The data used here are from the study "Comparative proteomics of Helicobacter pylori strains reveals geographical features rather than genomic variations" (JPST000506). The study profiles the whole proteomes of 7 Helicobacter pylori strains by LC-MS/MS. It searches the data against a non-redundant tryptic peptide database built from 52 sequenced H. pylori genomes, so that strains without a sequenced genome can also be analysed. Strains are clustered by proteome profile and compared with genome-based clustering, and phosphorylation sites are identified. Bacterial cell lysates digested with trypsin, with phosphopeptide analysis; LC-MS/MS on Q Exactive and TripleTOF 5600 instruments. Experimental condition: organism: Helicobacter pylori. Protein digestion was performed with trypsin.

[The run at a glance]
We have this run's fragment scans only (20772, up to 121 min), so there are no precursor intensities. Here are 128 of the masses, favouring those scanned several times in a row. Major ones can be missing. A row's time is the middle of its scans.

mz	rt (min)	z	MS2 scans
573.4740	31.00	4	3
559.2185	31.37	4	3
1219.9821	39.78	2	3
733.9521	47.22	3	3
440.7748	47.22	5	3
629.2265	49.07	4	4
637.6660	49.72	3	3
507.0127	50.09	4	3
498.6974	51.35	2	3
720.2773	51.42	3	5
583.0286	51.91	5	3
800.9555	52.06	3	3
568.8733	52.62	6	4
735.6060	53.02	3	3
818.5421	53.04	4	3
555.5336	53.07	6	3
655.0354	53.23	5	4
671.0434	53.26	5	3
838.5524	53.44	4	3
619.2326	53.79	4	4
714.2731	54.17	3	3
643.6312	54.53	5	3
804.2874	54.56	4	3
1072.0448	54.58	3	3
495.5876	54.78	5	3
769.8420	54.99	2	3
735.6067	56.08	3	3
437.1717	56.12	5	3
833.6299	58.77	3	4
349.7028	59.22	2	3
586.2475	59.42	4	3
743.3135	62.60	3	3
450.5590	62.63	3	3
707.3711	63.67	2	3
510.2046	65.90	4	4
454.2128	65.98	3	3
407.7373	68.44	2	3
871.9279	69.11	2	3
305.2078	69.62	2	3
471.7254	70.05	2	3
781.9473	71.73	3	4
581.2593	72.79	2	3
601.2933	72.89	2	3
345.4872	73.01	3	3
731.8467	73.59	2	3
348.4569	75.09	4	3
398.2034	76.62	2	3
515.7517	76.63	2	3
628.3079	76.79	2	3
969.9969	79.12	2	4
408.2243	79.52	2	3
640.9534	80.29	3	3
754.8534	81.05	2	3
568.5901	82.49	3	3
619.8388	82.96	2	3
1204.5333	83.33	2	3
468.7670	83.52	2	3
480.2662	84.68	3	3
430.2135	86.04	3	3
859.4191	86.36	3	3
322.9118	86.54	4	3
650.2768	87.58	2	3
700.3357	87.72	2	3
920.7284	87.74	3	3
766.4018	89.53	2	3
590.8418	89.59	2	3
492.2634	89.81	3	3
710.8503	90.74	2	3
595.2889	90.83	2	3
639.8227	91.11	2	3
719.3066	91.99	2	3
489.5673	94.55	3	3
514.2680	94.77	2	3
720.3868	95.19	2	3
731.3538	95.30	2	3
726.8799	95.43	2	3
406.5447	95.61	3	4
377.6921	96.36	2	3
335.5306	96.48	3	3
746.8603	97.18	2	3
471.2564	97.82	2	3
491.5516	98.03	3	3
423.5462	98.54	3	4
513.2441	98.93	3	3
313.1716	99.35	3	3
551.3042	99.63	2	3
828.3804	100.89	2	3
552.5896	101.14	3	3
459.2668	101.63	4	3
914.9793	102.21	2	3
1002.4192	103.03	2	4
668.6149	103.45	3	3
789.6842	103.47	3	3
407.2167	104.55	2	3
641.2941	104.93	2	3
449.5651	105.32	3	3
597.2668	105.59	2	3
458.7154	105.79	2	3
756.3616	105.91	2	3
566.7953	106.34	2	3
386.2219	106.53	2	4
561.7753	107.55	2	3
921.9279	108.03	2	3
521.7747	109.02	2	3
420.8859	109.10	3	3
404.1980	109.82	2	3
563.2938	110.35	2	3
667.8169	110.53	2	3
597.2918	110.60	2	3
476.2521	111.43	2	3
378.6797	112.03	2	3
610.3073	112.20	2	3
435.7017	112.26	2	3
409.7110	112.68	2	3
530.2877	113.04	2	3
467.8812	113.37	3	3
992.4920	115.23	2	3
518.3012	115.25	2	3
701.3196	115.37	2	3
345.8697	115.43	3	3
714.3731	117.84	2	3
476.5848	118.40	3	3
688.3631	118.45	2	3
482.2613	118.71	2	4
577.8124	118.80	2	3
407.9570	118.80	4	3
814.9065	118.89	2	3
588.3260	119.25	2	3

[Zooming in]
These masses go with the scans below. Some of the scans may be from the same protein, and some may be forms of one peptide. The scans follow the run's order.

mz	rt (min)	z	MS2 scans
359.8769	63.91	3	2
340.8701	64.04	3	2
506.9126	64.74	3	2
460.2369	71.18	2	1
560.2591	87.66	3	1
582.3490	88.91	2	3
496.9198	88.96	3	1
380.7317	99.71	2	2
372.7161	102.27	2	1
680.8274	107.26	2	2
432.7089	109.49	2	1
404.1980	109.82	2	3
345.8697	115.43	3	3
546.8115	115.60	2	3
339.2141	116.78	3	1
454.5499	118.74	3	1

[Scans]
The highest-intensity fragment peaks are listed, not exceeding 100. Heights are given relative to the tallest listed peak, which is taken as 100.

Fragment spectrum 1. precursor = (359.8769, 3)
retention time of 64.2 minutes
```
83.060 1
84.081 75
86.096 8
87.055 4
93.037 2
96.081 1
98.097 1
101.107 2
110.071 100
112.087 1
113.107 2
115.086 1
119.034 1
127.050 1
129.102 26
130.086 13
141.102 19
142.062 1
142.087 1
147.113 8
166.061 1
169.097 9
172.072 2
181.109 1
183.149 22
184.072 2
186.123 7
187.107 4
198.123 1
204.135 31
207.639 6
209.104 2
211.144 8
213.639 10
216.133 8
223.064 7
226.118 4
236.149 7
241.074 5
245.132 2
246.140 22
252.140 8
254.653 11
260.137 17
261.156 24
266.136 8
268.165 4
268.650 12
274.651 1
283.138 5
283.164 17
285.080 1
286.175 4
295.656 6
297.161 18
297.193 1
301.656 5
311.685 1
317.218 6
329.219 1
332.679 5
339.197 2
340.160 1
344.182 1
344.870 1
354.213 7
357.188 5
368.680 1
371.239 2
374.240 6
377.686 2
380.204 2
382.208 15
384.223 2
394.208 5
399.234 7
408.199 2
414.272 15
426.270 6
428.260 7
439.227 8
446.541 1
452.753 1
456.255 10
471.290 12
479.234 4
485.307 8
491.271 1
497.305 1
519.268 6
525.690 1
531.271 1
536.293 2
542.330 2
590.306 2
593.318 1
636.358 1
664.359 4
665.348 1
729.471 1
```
Labelled peaks: 147.113 [y1 +K], 204.135 [y2 +G], 317.218 [y3 +I], 414.272 [y4 +P], 207.639 [y4++], 485.307 [y5 +A], 311.685 [y6++ +H], 186.123 [b1 +[Carbamidomethyl]-K], 357.188 [b3 +GN], 456.255 [b4 +V], 593.318 [b5 +H], 297.161 [b5++], 332.679 [b6++ +A], 129.102 [y1-H2O], 130.086 [y1-NH3], 187.107 [y2-NH3], 226.118 [b2-NH3], 340.160 [b3-NH3], 439.227 [b4-NH3], 428.260 [a4], 268.165 [int(PIG)], 408.199 [int(GNVH)], 84.081 [Imm-K-NH3], 86.096 [Imm-L/I], 87.055 [Imm-N], 101.107 [Imm-K], 110.071 [Imm-H]
Putative peptide: [Carbamidomethyl]-KGNVHAPIGK
Confidence: weak, 60%
Competing matches: K[Carbamidomethyl]GNVHAPIGK (very weak, 15%); something else (very weak, 25%)
Protein: Large ribosomal subunit protein uL1 (rplA, P56029), if the peptide is right

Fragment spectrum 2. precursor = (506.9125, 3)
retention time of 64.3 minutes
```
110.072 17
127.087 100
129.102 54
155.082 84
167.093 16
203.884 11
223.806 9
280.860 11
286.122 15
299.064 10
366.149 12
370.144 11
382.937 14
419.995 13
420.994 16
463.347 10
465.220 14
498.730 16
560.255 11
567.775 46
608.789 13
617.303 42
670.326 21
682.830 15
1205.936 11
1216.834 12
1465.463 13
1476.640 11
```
Labelled peaks: 670.326 [y6], 567.775 [y10++], 617.303 [y11++ +V], 682.830 [y12++ +M], 155.082 [b2 +GP], 286.122 [b3 +M], 129.102 [y1-H2O], 608.789 [y11-NH3++], 127.087 [a2], 366.149 [int(GNH[Carbamidomethyl])], 465.220 [int(VGNH[Carbamidomethyl])], 110.072 [Imm-H]
Putative peptide: GPMVGNH[Carbamidomethyl]VSHANNK
Confidence: very weak, 35%
Competing matches: something else (moderate, 65%)
Protein: Large ribosomal subunit protein bL28 (rpmB, A0A086RV70), if the peptide is right

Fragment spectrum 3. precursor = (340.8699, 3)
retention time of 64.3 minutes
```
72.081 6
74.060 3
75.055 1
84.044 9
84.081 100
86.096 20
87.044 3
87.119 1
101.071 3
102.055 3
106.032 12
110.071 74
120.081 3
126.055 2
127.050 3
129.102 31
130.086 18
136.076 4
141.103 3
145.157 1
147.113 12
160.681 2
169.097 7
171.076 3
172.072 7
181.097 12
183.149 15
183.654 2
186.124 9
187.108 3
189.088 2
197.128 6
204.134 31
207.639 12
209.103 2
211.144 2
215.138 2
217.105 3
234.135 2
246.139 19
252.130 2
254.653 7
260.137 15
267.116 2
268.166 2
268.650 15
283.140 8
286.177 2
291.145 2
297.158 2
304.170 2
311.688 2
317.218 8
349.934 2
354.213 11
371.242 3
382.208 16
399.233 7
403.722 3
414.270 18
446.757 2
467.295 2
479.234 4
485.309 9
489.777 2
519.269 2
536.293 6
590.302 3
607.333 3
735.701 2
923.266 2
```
Labelled peaks: 147.113 [y1 +K], 74.060 [y1++], 204.134 [y2 +G], 317.218 [y3 +I], 414.270 [y4 +P], 207.639 [y4++], 485.309 [y5 +A], 311.688 [y6++ +H], 446.757 [y9++ +GNV], 186.124 [b2 +KG], 399.233 [b4 +NV], 536.293 [b5 +H], 268.650 [b5++], 607.333 [b6 +A], 304.170 [b6++], 129.102 [y1-H2O], 130.086 [y1-NH3], 187.108 [y2-NH3], 169.097 [b2-NH3], 283.140 [b3-NH3], 382.208 [b4-NH3], 519.269 [b5-NH3], 260.137 [b5-NH3++], 590.302 [b6-NH3], 371.242 [a4], 172.072 [int(GN)], 183.149 [int(PI-CO)], 209.103 [int(HA)], 211.144 [int(PI)], 268.166 [int(PIG)], 72.081 [Imm-V], 84.081 [Imm-K-NH3], 86.096 [Imm-L/I], 110.071 [Imm-H]
Putative peptide: KGNVHAPIGK
Confidence: very strong, 99%
Protein: Large ribosomal subunit protein uL1 (rplA, P56029)

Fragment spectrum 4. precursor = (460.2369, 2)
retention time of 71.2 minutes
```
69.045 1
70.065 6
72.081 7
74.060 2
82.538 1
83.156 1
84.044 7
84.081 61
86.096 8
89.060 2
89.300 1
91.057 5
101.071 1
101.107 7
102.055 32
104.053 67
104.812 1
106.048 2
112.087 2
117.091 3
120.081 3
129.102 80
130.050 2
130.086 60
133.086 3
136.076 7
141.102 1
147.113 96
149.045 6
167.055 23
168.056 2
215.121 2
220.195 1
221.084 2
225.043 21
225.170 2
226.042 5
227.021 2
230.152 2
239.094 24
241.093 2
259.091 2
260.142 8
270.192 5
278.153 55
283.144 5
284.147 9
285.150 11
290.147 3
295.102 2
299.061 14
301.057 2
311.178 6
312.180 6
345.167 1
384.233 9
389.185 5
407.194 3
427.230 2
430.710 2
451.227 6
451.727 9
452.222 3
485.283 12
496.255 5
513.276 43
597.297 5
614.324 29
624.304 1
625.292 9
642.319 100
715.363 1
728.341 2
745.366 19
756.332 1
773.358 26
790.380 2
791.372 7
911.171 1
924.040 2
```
Labelled peaks: 147.113 [y1 +K], 278.153 [y2 +M], 407.194 [y3 +E], 270.192 [b2 +RL], 384.233 [b3 +N], 513.276 [b4 +E], 642.319 [b5 +E], 773.358 [b6 +M], 129.102 [y1-H2O], 130.086 [y1-NH3], 260.142 [y2-H2O], 389.185 [y3-H2O], 496.255 [b4-NH3], 624.304 [b5-H2O], 625.292 [b5-NH3], 756.332 [b6-NH3], 485.283 [a4], 614.324 [a5], 745.366 [a6], 451.227 [parent-H2O++], 451.727 [parent-NH3++], 259.091 [int(EE)], 84.044 [Imm-E-H2O], 84.081 [Imm-K-NH3], 86.096 [Imm-L/I], 101.107 [Imm-K], 102.055 [Imm-E], 104.053 [Imm-M], 112.087 [Imm-R-NH3]
Putative peptide: RLNEEMK
Confidence: strong, 95%
Protein: Flagellar protein FlaG (AA977_03500, A0A1A9HE81)

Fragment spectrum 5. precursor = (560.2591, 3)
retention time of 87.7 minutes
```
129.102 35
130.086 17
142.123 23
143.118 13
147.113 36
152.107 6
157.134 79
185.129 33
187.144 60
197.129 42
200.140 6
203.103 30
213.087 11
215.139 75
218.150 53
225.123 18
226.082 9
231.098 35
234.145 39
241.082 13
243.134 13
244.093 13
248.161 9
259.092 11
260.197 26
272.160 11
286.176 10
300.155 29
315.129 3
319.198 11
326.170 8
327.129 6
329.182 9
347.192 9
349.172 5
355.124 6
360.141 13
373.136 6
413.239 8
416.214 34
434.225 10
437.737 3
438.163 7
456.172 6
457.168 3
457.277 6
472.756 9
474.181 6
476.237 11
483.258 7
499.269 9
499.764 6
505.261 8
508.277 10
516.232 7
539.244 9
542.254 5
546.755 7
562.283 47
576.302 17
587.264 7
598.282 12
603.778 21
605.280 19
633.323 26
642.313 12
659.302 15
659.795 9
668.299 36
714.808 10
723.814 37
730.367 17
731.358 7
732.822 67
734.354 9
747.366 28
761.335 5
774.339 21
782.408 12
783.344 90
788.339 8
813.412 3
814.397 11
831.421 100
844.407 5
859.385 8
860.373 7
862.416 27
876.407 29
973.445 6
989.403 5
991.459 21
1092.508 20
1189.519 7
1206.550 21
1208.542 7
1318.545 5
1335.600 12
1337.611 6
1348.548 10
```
Labelled peaks: 147.113 [y1 +K], 218.150 [y2 +A], 347.192 [y3 +E], 476.237 [y4 +E], 605.280 [y5 +E], 862.416 [y7 +EK], 991.459 [y8 +E], 1092.508 [y9 +T], 546.755 [y9++], 1206.550 [y10 +N], 603.778 [y10++], 1335.600 [y11 +E], 668.299 [y11++], 732.822 [y12++ +E], 783.344 [y13++ +T], 215.139 [b2 +IT], 587.264 [b5 +EEN], 129.102 [y1-H2O], 130.086 [y1-NH3], 200.140 [y2-H2O], 329.182 [y3-H2O], 844.407 [y7-H2O], 973.445 [y8-H2O], 1189.519 [y10-NH3], 723.814 [y12-H2O++], 774.339 [y13-H2O++], 197.129 [b2-H2O], 326.170 [b3-H2O], 187.144 [a2], 203.103 [int(TE-CO)], 213.087 [int(TE-H2O)], 226.082 [int(EN-H2O)], 231.098 [int(TE)], 241.082 [int(EE-H2O)], 244.093 [int(EN)], 259.092 [int(EE)], 355.124 [int(EEN-H2O)], 360.141 [int(TEE)], 373.136 [int(EEN)], 474.181 [int(TEEN)], 516.232 [int(EEKE)]
Putative peptide: ITEENTEEKEEEAK
Confidence: very strong, 99%
Protein: Campylobacter invasion antigen D C-terminal domain-containing protein (F7209_01195, A0ABD6HHN2)

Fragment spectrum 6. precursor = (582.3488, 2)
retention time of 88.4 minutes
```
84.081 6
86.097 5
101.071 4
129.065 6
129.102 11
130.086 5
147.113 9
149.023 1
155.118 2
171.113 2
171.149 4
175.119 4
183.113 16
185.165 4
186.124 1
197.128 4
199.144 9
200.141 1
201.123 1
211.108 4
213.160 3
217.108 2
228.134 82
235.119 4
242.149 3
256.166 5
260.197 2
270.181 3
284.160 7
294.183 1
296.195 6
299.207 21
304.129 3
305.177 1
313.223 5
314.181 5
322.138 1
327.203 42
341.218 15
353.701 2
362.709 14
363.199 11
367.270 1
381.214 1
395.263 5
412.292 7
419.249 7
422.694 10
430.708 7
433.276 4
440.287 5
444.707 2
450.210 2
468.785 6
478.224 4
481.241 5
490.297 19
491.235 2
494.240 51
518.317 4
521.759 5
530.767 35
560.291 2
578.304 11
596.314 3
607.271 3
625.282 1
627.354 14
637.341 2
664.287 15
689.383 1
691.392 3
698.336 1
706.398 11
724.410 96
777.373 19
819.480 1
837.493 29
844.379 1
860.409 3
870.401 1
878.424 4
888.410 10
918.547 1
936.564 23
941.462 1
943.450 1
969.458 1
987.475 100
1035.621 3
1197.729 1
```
Labelled peaks: 147.113 [y1 +K], 433.276 [y4 +TGK], 490.297 [y5 +G], 627.354 [y6 +H], 314.181 [y6++], 724.410 [y7 +P], 362.709 [y7++], 837.493 [y8 +L], 419.249 [y8++], 936.564 [y9 +V], 468.785 [y9++], 1035.621 [y10 +V], 518.317 [y10++], 129.065 [b2 +GA], 228.134 [b3 +V], 327.203 [b4 +V], 440.287 [b5 +L], 129.102 [y1-H2O], 130.086 [y1-NH3], 305.177 [y6-H2O++], 706.398 [y7-H2O], 353.701 [y7-H2O++], 819.480 [y8-H2O], 918.547 [y9-H2O], 101.071 [a2], 200.141 [a3], 299.207 [a4], 412.292 [a5], 171.113 [int(AV)], 171.149 [int(VV-CO)], 185.165 [int(VL-CO)], 186.124 [int(GK)], 199.144 [int(VV)], 213.160 [int(VL)], 235.119 [int(PH)], 270.181 [int(AVV)], 450.210 [int(PHGTG)], 578.304 [int(PHGTGK)], 84.081 [Imm-K-NH3], 86.097 [Imm-L/I]
Putative peptide: GAVVLPHGTGKK
Confidence: very strong, 99%
Protein: Large ribosomal subunit protein uL1 (rplA, P56029)

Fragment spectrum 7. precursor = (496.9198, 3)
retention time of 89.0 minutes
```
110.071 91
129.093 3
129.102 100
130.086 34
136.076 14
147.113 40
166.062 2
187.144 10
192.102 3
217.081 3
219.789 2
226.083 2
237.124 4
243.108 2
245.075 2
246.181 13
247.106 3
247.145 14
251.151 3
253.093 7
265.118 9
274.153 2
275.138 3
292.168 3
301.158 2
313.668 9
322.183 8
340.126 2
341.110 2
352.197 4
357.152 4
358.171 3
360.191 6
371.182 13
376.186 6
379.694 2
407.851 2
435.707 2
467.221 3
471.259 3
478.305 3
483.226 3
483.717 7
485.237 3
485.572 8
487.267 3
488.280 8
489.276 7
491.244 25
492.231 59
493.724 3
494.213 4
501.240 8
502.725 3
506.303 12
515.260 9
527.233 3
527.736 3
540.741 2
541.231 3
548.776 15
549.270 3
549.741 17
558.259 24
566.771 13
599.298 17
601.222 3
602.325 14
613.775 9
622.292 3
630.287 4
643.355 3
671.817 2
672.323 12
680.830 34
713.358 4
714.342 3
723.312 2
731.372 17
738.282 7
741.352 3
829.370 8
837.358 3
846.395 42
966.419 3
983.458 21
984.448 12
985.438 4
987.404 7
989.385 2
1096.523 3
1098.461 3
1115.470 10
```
Labelled peaks: 147.113 [y1 +K], 246.181 [y2 +V], 488.280 [y4 +NQ], 602.325 [y5 +N], 731.372 [y6 +E], 846.395 [y7 +D], 983.458 [y8 +H], 492.231 [y8++], 1096.523 [y9 +I], 548.776 [y9++], 599.298 [y10++ +T], 680.830 [y11++ +Y], 292.168 [b2 +KY], 506.303 [b4 +TI], 643.355 [b5 +H], 322.183 [b5++], 379.694 [b6++ +D], 501.240 [b8++ +EN], 558.259 [b9++ +N], 622.292 [b10++ +Q], 671.817 [b11++ +V], 129.102 [y1-H2O], 130.086 [y1-NH3], 471.259 [y4-NH3], 713.358 [y6-H2O], 714.342 [y6-NH3], 829.370 [y7-NH3], 966.419 [y8-NH3], 483.226 [y8-H2O++], 483.717 [y8-NH3++], 672.323 [y11-NH3++], 274.153 [b2-H2O], 275.138 [b2-NH3], 376.186 [b3-NH3], 489.276 [b4-NH3], 313.668 [b5-NH3++], 741.352 [b6-NH3], 371.182 [b6-NH3++], 435.707 [b7-NH3++], 984.448 [b8-NH3], 549.741 [b9-NH3++], 613.775 [b10-NH3++], 478.305 [a4], 491.244 [parent-NH3+++], 217.081 [int(DE-CO)], 237.124 [int(YT-CO)], 243.108 [int(NQ)], 245.075 [int(DE)], 247.106 [int(YT-H2O)], 251.151 [int(IH)], 253.093 [int(HD)], 265.118 [int(YT)], 352.197 [int(TIH)], 357.152 [int(NNQ)], 467.221 [int(TIHD)], 515.260 [int(YTIH)], 110.071 [Imm-H], 136.076 [Imm-Y]
Putative peptide: KYTIHDENNQVK
Confidence: strong, 95%
Protein: Small ribosomal subunit protein uS17 (rpsQ, P66449)

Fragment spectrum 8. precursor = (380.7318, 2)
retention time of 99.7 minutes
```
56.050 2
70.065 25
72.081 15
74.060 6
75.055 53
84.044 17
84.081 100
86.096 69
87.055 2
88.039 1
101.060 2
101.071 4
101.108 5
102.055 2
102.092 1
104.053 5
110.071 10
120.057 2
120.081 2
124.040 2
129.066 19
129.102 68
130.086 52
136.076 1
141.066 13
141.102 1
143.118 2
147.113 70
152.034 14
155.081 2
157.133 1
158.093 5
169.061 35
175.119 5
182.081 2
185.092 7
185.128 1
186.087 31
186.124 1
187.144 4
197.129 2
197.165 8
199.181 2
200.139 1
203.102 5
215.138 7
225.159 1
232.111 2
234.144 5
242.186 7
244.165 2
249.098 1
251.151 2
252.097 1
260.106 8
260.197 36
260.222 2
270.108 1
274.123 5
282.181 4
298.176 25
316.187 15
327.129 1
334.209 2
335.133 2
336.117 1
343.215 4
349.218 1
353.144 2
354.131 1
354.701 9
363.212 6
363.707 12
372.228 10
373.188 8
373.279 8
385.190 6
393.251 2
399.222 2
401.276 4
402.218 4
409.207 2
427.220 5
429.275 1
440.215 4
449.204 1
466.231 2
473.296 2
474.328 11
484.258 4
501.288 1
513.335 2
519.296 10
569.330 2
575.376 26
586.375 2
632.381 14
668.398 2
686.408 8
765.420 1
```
Labelled peaks: 147.113 [y1 +K], 260.197 [y2 +I], 373.279 [y3 +L], 474.328 [y4 +T], 575.376 [y5 +T], 186.087 [b2 +GQ], 129.102 [y1-H2O], 130.086 [y1-NH3], 242.186 [y2-H2O], 686.408 [y6-NH3], 343.215 [y6-H2O++], 169.061 [b2-NH3], 270.108 [b3-NH3], 158.093 [a2], 298.176 [int(TTL-H2O)], 316.187 [int(TTL)], 74.060 [Imm-T], 84.044 [Imm-Q-NH3], 84.081 [Imm-K-NH3], 86.096 [Imm-L/I], 101.071 [Imm-Q], 101.108 [Imm-K]
Putative peptide: GQTTLIK
Confidence: moderate, 80%
Competing matches: something else (very weak, 20%)
Protein: Dihydroorotase family protein (F7218_00815, A0A7K1NYZ5), if the peptide is right

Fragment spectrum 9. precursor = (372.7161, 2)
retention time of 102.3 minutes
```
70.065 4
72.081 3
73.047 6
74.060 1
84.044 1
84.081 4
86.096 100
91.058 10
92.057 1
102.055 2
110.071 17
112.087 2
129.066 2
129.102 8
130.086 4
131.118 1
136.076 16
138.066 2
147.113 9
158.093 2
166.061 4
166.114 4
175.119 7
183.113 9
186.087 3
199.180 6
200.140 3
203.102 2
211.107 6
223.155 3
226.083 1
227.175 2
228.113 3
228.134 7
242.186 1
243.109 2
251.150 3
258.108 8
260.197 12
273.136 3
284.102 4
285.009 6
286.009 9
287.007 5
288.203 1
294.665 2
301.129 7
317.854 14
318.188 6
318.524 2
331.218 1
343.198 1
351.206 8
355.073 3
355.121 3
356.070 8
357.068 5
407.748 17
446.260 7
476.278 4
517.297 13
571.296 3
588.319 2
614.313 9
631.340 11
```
Labelled peaks: 147.113 [y1 +K], 260.197 [y2 +I], 446.260 [y4 +GE], 517.297 [y5 +A], 631.340 [y6 +N], 228.134 [b2 +LN], 129.102 [y1-H2O], 130.086 [y1-NH3], 242.186 [y2-H2O], 614.313 [y6-NH3], 211.107 [b2-NH3], 200.140 [a2], 129.066 [int(AG)], 158.093 [int(NA-CO)], 186.087 [int(NA)], 243.109 [int(NAG)], 258.108 [int(AGE)], 84.044 [Imm-E-H2O], 84.081 [Imm-K-NH3], 86.096 [Imm-L/I], 102.055 [Imm-E]
Putative peptide: LNAGEIK
Confidence: strong, 85%
Competing matches: something else (very weak, 15%)
Protein: Dihydroorotase family protein (F7218_00815, A0A7K1NYZ5)

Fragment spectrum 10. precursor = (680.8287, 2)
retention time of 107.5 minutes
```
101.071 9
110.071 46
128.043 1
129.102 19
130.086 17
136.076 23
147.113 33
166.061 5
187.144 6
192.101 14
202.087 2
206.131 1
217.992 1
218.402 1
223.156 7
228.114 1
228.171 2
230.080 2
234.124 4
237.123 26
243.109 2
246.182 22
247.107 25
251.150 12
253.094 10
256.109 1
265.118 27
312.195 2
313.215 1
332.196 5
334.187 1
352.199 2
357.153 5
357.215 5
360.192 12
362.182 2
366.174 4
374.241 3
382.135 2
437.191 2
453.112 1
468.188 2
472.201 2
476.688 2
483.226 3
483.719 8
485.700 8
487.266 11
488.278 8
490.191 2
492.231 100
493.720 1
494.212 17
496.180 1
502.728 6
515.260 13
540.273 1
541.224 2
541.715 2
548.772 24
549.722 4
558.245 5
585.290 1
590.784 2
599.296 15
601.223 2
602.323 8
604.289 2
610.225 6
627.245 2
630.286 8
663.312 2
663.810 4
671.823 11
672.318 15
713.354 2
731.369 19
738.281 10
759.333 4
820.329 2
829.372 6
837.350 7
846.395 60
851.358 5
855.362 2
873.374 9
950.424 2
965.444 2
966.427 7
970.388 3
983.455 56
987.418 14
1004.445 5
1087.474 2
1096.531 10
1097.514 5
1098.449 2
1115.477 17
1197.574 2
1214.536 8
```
Against scan 7, this peptide measures about 128.09 Da lighter. The peaks in common include that scan's y5, y6, y7, y8, y8++, y9, y9++ and y10++. Shifted by that mass, divided by the ion's charge: scan 7's b5 to 515.260 (b4 here), b8++ to 437.191 (b7++ here), b9++ to 494.212 (b8++ here), b10++ to 558.245 (b9++ here).
Labelled peaks: 147.113 [y1 +K], 246.182 [y2 +V], 374.241 [y3 +Q], 488.278 [y4 +N], 602.323 [y5 +N], 731.369 [y6 +E], 846.395 [y7 +D], 983.455 [y8 +H], 492.231 [y8++], 1096.531 [y9 +I], 548.772 [y9++], 1197.574 [y10 +T], 599.296 [y10++], 265.118 [b2 +YT], 515.260 [b4 +IH], 630.286 [b5 +D], 759.333 [b6 +E], 873.374 [b7 +N], 437.191 [b7++], 987.418 [b8 +N], 494.212 [b8++], 1115.477 [b9 +Q], 558.245 [b9++], 1214.536 [b10 +V], 129.102 [y1-H2O], 130.086 [y1-NH3], 228.171 [y2-H2O], 357.215 [y3-NH3], 713.354 [y6-H2O], 829.372 [y7-NH3], 965.444 [y8-H2O], 966.427 [y8-NH3], 483.226 [y8-H2O++], 483.719 [y8-NH3++], 590.784 [y10-NH3++], 247.107 [b2-H2O], 360.192 [b3-H2O], 855.362 [b7-H2O], 970.388 [b8-NH3], 485.700 [b8-NH3++], 1098.449 [b9-NH3], 549.722 [b9-NH3++], 237.123 [a2], 487.266 [a4], 1087.474 [a9], 671.823 [parent-H2O++], 672.318 [parent-NH3++], 223.156 [int(IH-CO)], 243.109 [int(NQ)], 251.150 [int(IH)], 253.094 [int(HD)], 334.187 [int(TIH-H2O)], 352.199 [int(TIH)], 357.153 [int(NNQ)], 366.174 [int(IHD)], 382.135 [int(HDE)], 496.180 [int(HDEN)], 101.071 [Imm-Q], 110.071 [Imm-H], 136.076 [Imm-Y]
Putative peptide: YTIHDENNQVK
Confidence: very strong, 99%
Protein: Small ribosomal subunit protein uS17 (rpsQ, P66449)

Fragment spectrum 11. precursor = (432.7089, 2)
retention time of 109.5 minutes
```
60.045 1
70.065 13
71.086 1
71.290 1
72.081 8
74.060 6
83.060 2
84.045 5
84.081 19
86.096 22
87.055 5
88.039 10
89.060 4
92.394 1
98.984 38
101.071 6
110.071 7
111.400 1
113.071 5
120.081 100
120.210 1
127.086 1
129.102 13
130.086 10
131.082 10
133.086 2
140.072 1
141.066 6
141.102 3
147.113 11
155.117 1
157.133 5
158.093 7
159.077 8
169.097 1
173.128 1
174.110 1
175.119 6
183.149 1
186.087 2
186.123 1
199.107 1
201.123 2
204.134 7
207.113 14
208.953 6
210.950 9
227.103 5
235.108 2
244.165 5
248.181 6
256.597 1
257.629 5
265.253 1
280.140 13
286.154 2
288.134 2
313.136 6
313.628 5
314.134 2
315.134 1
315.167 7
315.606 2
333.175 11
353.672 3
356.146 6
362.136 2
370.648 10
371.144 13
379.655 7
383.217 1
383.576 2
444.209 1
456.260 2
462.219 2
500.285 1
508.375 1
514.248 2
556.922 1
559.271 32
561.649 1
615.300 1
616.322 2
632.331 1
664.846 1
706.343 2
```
Labelled peaks: 147.113 [y1 +K], 333.175 [y2 +E[Carbamidomethyl]], 462.219 [y3 +E], 559.271 [y4 +P], 280.140 [y4++], 706.343 [y5 +F], 353.672 [y5++], 159.077 [b2 +AS], 129.102 [y1-H2O], 130.086 [y1-NH3], 315.167 [y2-H2O], 444.209 [y3-H2O], 141.066 [b2-H2O], 288.134 [b3-H2O], 131.082 [a2], 199.107 [int(PE-CO)], 207.113 [int(SF-CO)], 227.103 [int(PE)], 235.108 [int(SF)], 60.045 [Imm-S], 70.065 [Imm-P], 84.045 [Imm-E-H2O], 84.081 [Imm-K-NH3], 120.081 [Imm-F]
Putative peptide: ASFPEE[Carbamidomethyl]K
Confidence: moderate, 75%
Competing matches: something else (very weak, 25%)
Protein: Large ribosomal subunit protein uL1 (rplA, P56029), if the peptide is right

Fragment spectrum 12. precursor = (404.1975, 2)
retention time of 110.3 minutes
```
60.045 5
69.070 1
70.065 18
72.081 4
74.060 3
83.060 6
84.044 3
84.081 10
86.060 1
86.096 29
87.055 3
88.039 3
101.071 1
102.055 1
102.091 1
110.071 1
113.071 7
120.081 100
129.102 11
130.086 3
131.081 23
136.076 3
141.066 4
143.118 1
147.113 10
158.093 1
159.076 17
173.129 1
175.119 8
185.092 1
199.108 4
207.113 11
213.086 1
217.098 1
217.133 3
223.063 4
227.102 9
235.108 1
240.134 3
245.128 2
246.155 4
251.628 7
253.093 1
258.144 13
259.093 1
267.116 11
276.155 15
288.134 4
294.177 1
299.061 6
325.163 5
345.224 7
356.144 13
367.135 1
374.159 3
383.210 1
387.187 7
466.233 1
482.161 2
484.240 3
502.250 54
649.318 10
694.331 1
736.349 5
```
Labelled peaks: 147.113 [y1 +K], 276.155 [y2 +E], 502.250 [y4 +PE], 251.628 [y4++], 649.318 [y5 +F], 325.163 [y5++], 736.349 [y6 +S], 159.076 [b2 +AS], 129.102 [y1-H2O], 130.086 [y1-NH3], 258.144 [y2-H2O], 387.187 [y3-H2O], 484.240 [y4-H2O], 141.066 [b2-H2O], 288.134 [b3-H2O], 131.081 [a2], 199.108 [int(PE-CO)], 207.113 [int(SF-CO)], 217.098 [int(SF-H2O)], 217.133 [int(FP-CO)], 227.102 [int(PE)], 235.108 [int(SF)], 245.128 [int(FP)], 259.093 [int(EE)], 356.144 [int(PEE)], 60.045 [Imm-S], 70.065 [Imm-P], 84.044 [Imm-E-H2O], 84.081 [Imm-K-NH3], 102.055 [Imm-E], 120.081 [Imm-F]
Putative peptide: ASFPEEK
Confidence: very strong, 98%
Protein: Large ribosomal subunit protein uL1 (rplA, P56029)

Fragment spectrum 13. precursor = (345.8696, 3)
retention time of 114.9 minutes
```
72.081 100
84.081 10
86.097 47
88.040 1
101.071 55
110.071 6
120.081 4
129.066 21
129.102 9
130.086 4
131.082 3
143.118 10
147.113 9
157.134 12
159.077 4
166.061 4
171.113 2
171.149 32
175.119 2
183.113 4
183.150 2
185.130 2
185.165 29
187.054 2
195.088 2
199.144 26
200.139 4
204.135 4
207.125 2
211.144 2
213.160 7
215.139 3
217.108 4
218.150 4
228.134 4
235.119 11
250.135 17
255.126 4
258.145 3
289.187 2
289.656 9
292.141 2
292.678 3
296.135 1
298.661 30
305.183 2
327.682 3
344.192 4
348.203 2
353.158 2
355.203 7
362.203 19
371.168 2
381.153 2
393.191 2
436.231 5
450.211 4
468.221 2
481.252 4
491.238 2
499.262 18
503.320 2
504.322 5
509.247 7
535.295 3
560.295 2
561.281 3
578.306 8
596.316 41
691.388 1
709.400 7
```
Against scan 6, this peptide measures about 128.10 Da lighter. Shared peaks include that scan's b2, b3 and y1. Shifted by that mass, divided by the ion's charge: that scan's y4 to 305.183 (y3 here), y5 to 362.203 (y4 here), y6 to 499.262 (y5 here), y6++ to 250.135 (y5++ here), y7 to 596.316 (y6 here).
Labelled peaks: 147.113 [y1 +K], 204.135 [y2 +G], 305.183 [y3 +T], 362.203 [y4 +G], 499.262 [y5 +H], 250.135 [y5++], 596.316 [y6 +P], 298.661 [y6++], 709.400 [y7 +L], 355.203 [y7++], 129.066 [b2 +GA], 228.134 [b3 +V], 129.102 [y1-H2O], 130.086 [y1-NH3], 344.192 [y4-H2O], 481.252 [y5-H2O], 578.306 [y6-H2O], 289.656 [y6-H2O++], 691.388 [y7-H2O], 101.071 [a2], 200.139 [a3], 131.082 [int(GT-CO)], 143.118 [int(AV-CO)], 159.077 [int(GT)], 171.113 [int(AV)], 171.149 [int(VV-CO)], 183.150 [int(LP-CO)], 185.165 [int(VL-CO)], 195.088 [int(HG)], 199.144 [int(VV)], 207.125 [int(PH-CO)], 211.144 [int(LP)], 213.160 [int(VL)], 235.119 [int(PH)], 292.141 [int(PHG)], 296.135 [int(HGT)], 348.203 [int(LPH)], 353.158 [int(HGTG)], 393.191 [int(PHGT)], 450.211 [int(PHGTG)], 72.081 [Imm-V], 84.081 [Imm-K-NH3], 86.097 [Imm-L/I], 110.071 [Imm-H]
Putative peptide: GAVVLPHGTGK
Confidence: very strong, 99%
Protein: Large ribosomal subunit protein uL1 (rplA, P56029)

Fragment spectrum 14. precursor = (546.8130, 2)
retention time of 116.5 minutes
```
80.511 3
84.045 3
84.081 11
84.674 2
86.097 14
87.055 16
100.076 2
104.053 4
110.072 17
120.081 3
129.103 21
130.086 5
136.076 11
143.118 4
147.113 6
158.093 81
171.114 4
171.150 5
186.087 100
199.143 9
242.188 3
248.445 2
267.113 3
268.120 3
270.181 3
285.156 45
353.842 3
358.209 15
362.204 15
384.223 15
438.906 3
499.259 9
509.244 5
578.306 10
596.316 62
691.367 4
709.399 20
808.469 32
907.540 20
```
Relative to scan 13, the neutral mass is about 57.02 Da heavier. Recurring here: scan 13's y1, y4, y5, y6 and y7. Shifted by that mass: scan 13's b2 to 186.087, b3 to 285.156.
Labelled peaks: 147.113 [y1 +K], 362.204 [y4 +GTG], 499.259 [y5 +H], 596.316 [y6 +P], 709.399 [y7 +L], 808.469 [y8 +V], 907.540 [y9 +V], 186.087 [b2 +[Carbamidomethyl]-GA], 285.156 [b3 +V], 384.223 [b4 +V], 129.103 [y1-H2O], 130.086 [y1-NH3], 578.306 [y6-H2O], 87.055 [a1], 158.093 [a2], 143.118 [int(AV-CO)], 171.114 [int(AV)], 171.150 [int(VV-CO)], 199.143 [int(VV)], 270.181 [int(AVV)], 84.081 [Imm-K-NH3], 86.097 [Imm-L/I], 110.072 [Imm-H]
Putative peptide: [Carbamidomethyl]-GAVVLPHGTGK
Confidence: moderate, 70%
Competing matches: something else (very weak, 30%)
Protein: Large ribosomal subunit protein uL1 (rplA, P56029), if the peptide is right

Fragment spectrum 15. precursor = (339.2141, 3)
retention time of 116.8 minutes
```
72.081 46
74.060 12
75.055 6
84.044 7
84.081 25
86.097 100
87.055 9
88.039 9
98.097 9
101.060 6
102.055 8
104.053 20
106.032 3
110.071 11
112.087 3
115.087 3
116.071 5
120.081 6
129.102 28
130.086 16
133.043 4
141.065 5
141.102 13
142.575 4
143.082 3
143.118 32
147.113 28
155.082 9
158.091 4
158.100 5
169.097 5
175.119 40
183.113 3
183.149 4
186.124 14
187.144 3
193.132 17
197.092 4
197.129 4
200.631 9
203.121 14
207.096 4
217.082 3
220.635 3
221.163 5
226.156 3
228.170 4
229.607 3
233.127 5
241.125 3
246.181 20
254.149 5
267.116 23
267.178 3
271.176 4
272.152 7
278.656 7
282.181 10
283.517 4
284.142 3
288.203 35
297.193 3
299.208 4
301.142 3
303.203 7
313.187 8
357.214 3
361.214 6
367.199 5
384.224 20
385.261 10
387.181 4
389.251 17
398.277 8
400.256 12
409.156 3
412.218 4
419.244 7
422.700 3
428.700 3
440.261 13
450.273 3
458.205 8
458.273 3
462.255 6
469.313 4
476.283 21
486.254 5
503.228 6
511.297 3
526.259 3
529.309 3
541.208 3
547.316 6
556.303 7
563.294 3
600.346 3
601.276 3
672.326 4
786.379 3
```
Labelled peaks: 175.119 [y1 +R], 288.203 [y2 +L], 389.251 [y3 +T], 476.283 [y4 +S], 547.316 [y5 +A], 299.208 [b2 +[Carbamidomethyl]-IK], 398.277 [b3 +V], 469.313 [b4 +A], 158.091 [y1-NH3], 271.176 [y2-NH3], 186.124 [y3-H2O++], 458.273 [y4-H2O], 529.309 [y5-H2O], 600.346 [y6-H2O], 282.181 [b2-NH3], 141.102 [b2-H2O++], 226.156 [b4-H2O++], 143.118 [a1], 72.081 [Imm-V], 74.060 [Imm-T], 84.081 [Imm-K-NH3], 86.097 [Imm-L/I], 112.087 [Imm-R-NH3]
Putative peptide: [Carbamidomethyl]-IKVAASTLR
Confidence: moderate, 65%
Competing matches: IK[Carbamidomethyl]VAASTLR (very weak, 5%); something else (very weak, 30%)
Protein: Large ribosomal subunit protein bL28 (rpmB, A0A086RV70), if the peptide is right

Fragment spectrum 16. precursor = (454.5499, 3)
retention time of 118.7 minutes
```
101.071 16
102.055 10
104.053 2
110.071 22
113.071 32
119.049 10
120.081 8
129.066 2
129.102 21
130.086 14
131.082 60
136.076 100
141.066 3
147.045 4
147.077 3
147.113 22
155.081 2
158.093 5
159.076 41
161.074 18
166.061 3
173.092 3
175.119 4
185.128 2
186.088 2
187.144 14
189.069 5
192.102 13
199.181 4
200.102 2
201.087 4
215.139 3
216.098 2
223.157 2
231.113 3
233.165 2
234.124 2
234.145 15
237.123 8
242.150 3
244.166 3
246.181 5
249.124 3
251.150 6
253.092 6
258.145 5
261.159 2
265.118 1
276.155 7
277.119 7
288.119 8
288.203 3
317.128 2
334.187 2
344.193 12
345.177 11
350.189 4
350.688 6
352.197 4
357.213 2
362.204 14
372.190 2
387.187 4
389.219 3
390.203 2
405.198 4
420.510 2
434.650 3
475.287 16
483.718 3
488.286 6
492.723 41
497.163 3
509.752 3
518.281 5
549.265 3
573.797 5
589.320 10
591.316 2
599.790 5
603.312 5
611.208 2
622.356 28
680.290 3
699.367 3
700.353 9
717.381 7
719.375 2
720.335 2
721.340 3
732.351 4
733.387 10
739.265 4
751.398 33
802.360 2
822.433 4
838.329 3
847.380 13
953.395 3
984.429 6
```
Against scan 10, the neutral mass is about 0.99 Da heavier. Shared peaks include scan 10's b2, y1, y2 and y4. Shifted by that mass, divided by the ion's charge: that scan's y5 to 603.312, y6 to 732.351, y7 to 847.380, y8++ to 492.723, y9++ to 549.265.
Labelled peaks: 147.113 [y1 +K], 246.181 [y2 +V], 488.286 [y4 +NQ], 603.312 [y5 +N[Deamidated]], 732.351 [y6 +E], 847.380 [y7 +D], 492.723 [y8++ +H], 549.265 [y9++ +I], 599.790 [y10++ +T], 265.118 [b2 +YT], 129.102 [y1-H2O], 130.086 [y1-NH3], 357.213 [y3-NH3], 483.718 [y8-H2O++], 237.123 [a2], 334.187 [int(TIH-H2O)], 352.197 [int(TIH)], 497.163 [int(HDEN[Deamidated])], 101.071 [Imm-Q], 102.055 [Imm-E], 110.071 [Imm-H], 136.076 [Imm-Y]
Putative peptide: YTIHDEN[Deamidated]NQVK
Confidence: strong, 90%
Competing matches: YTIHDENN[Deamidated]QVK (very weak, 5%)
Protein: Small ribosomal subunit protein uS17 (rpsQ, P66449)

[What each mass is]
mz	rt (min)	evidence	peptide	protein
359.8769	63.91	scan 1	[Carbamidomethyl]-KGNVHAPIGK (uncertain)	rplA, if the peptide is right
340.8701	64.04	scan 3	KGNVHAPIGK	rplA
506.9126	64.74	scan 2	GPMVGNH[Carbamidomethyl]VSHANNK (only a guess)	rpmB, if the peptide is right
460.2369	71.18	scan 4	RLNEEMK	Flagellar protein FlaG (A0A1A9HE81)
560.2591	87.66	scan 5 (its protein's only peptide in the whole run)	ITEENTEEKEEEAK	Campylobacter invasion antigen D C-terminal domain-containing protein (A0ABD6HHN2) (rests on one peptide)
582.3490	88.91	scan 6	GAVVLPHGTGKK	rplA
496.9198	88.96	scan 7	KYTIHDENNQVK	rpsQ
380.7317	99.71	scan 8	GQTTLIK (uncertain)	Dihydroorotase family protein (A0A7K1NYZ5), if the peptide is right
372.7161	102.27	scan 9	LNAGEIK	Dihydroorotase family protein (A0A7K1NYZ5)
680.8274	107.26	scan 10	YTIHDENNQVK	rpsQ
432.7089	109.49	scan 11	ASFPEE[Carbamidomethyl]K (uncertain)	rplA, if the peptide is right
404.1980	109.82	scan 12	ASFPEEK	rplA
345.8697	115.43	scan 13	GAVVLPHGTGK	rplA
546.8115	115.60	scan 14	[Carbamidomethyl]-GAVVLPHGTGK (uncertain)	rplA, if the peptide is right
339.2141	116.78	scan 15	[Carbamidomethyl]-IKVAASTLR (uncertain)	rpmB, if the peptide is right
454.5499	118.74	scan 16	YTIHDEN[Deamidated]NQVK (site uncertain)	rpsQ

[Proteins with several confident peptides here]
- Scans 3, 6, 12 and 13: 4 peptides of Large ribosomal subunit protein uL1 (rplA, P56029). These scans cover residues 62-73 and 169-185 of its 234 residues. Scans 1, 11 and 14 may belong here too.
- Scans 7, 10 and 16: 2 peptides of Small ribosomal subunit protein uS17 (rpsQ, P66449). These scans cover residues 46-57 of its 86 residues.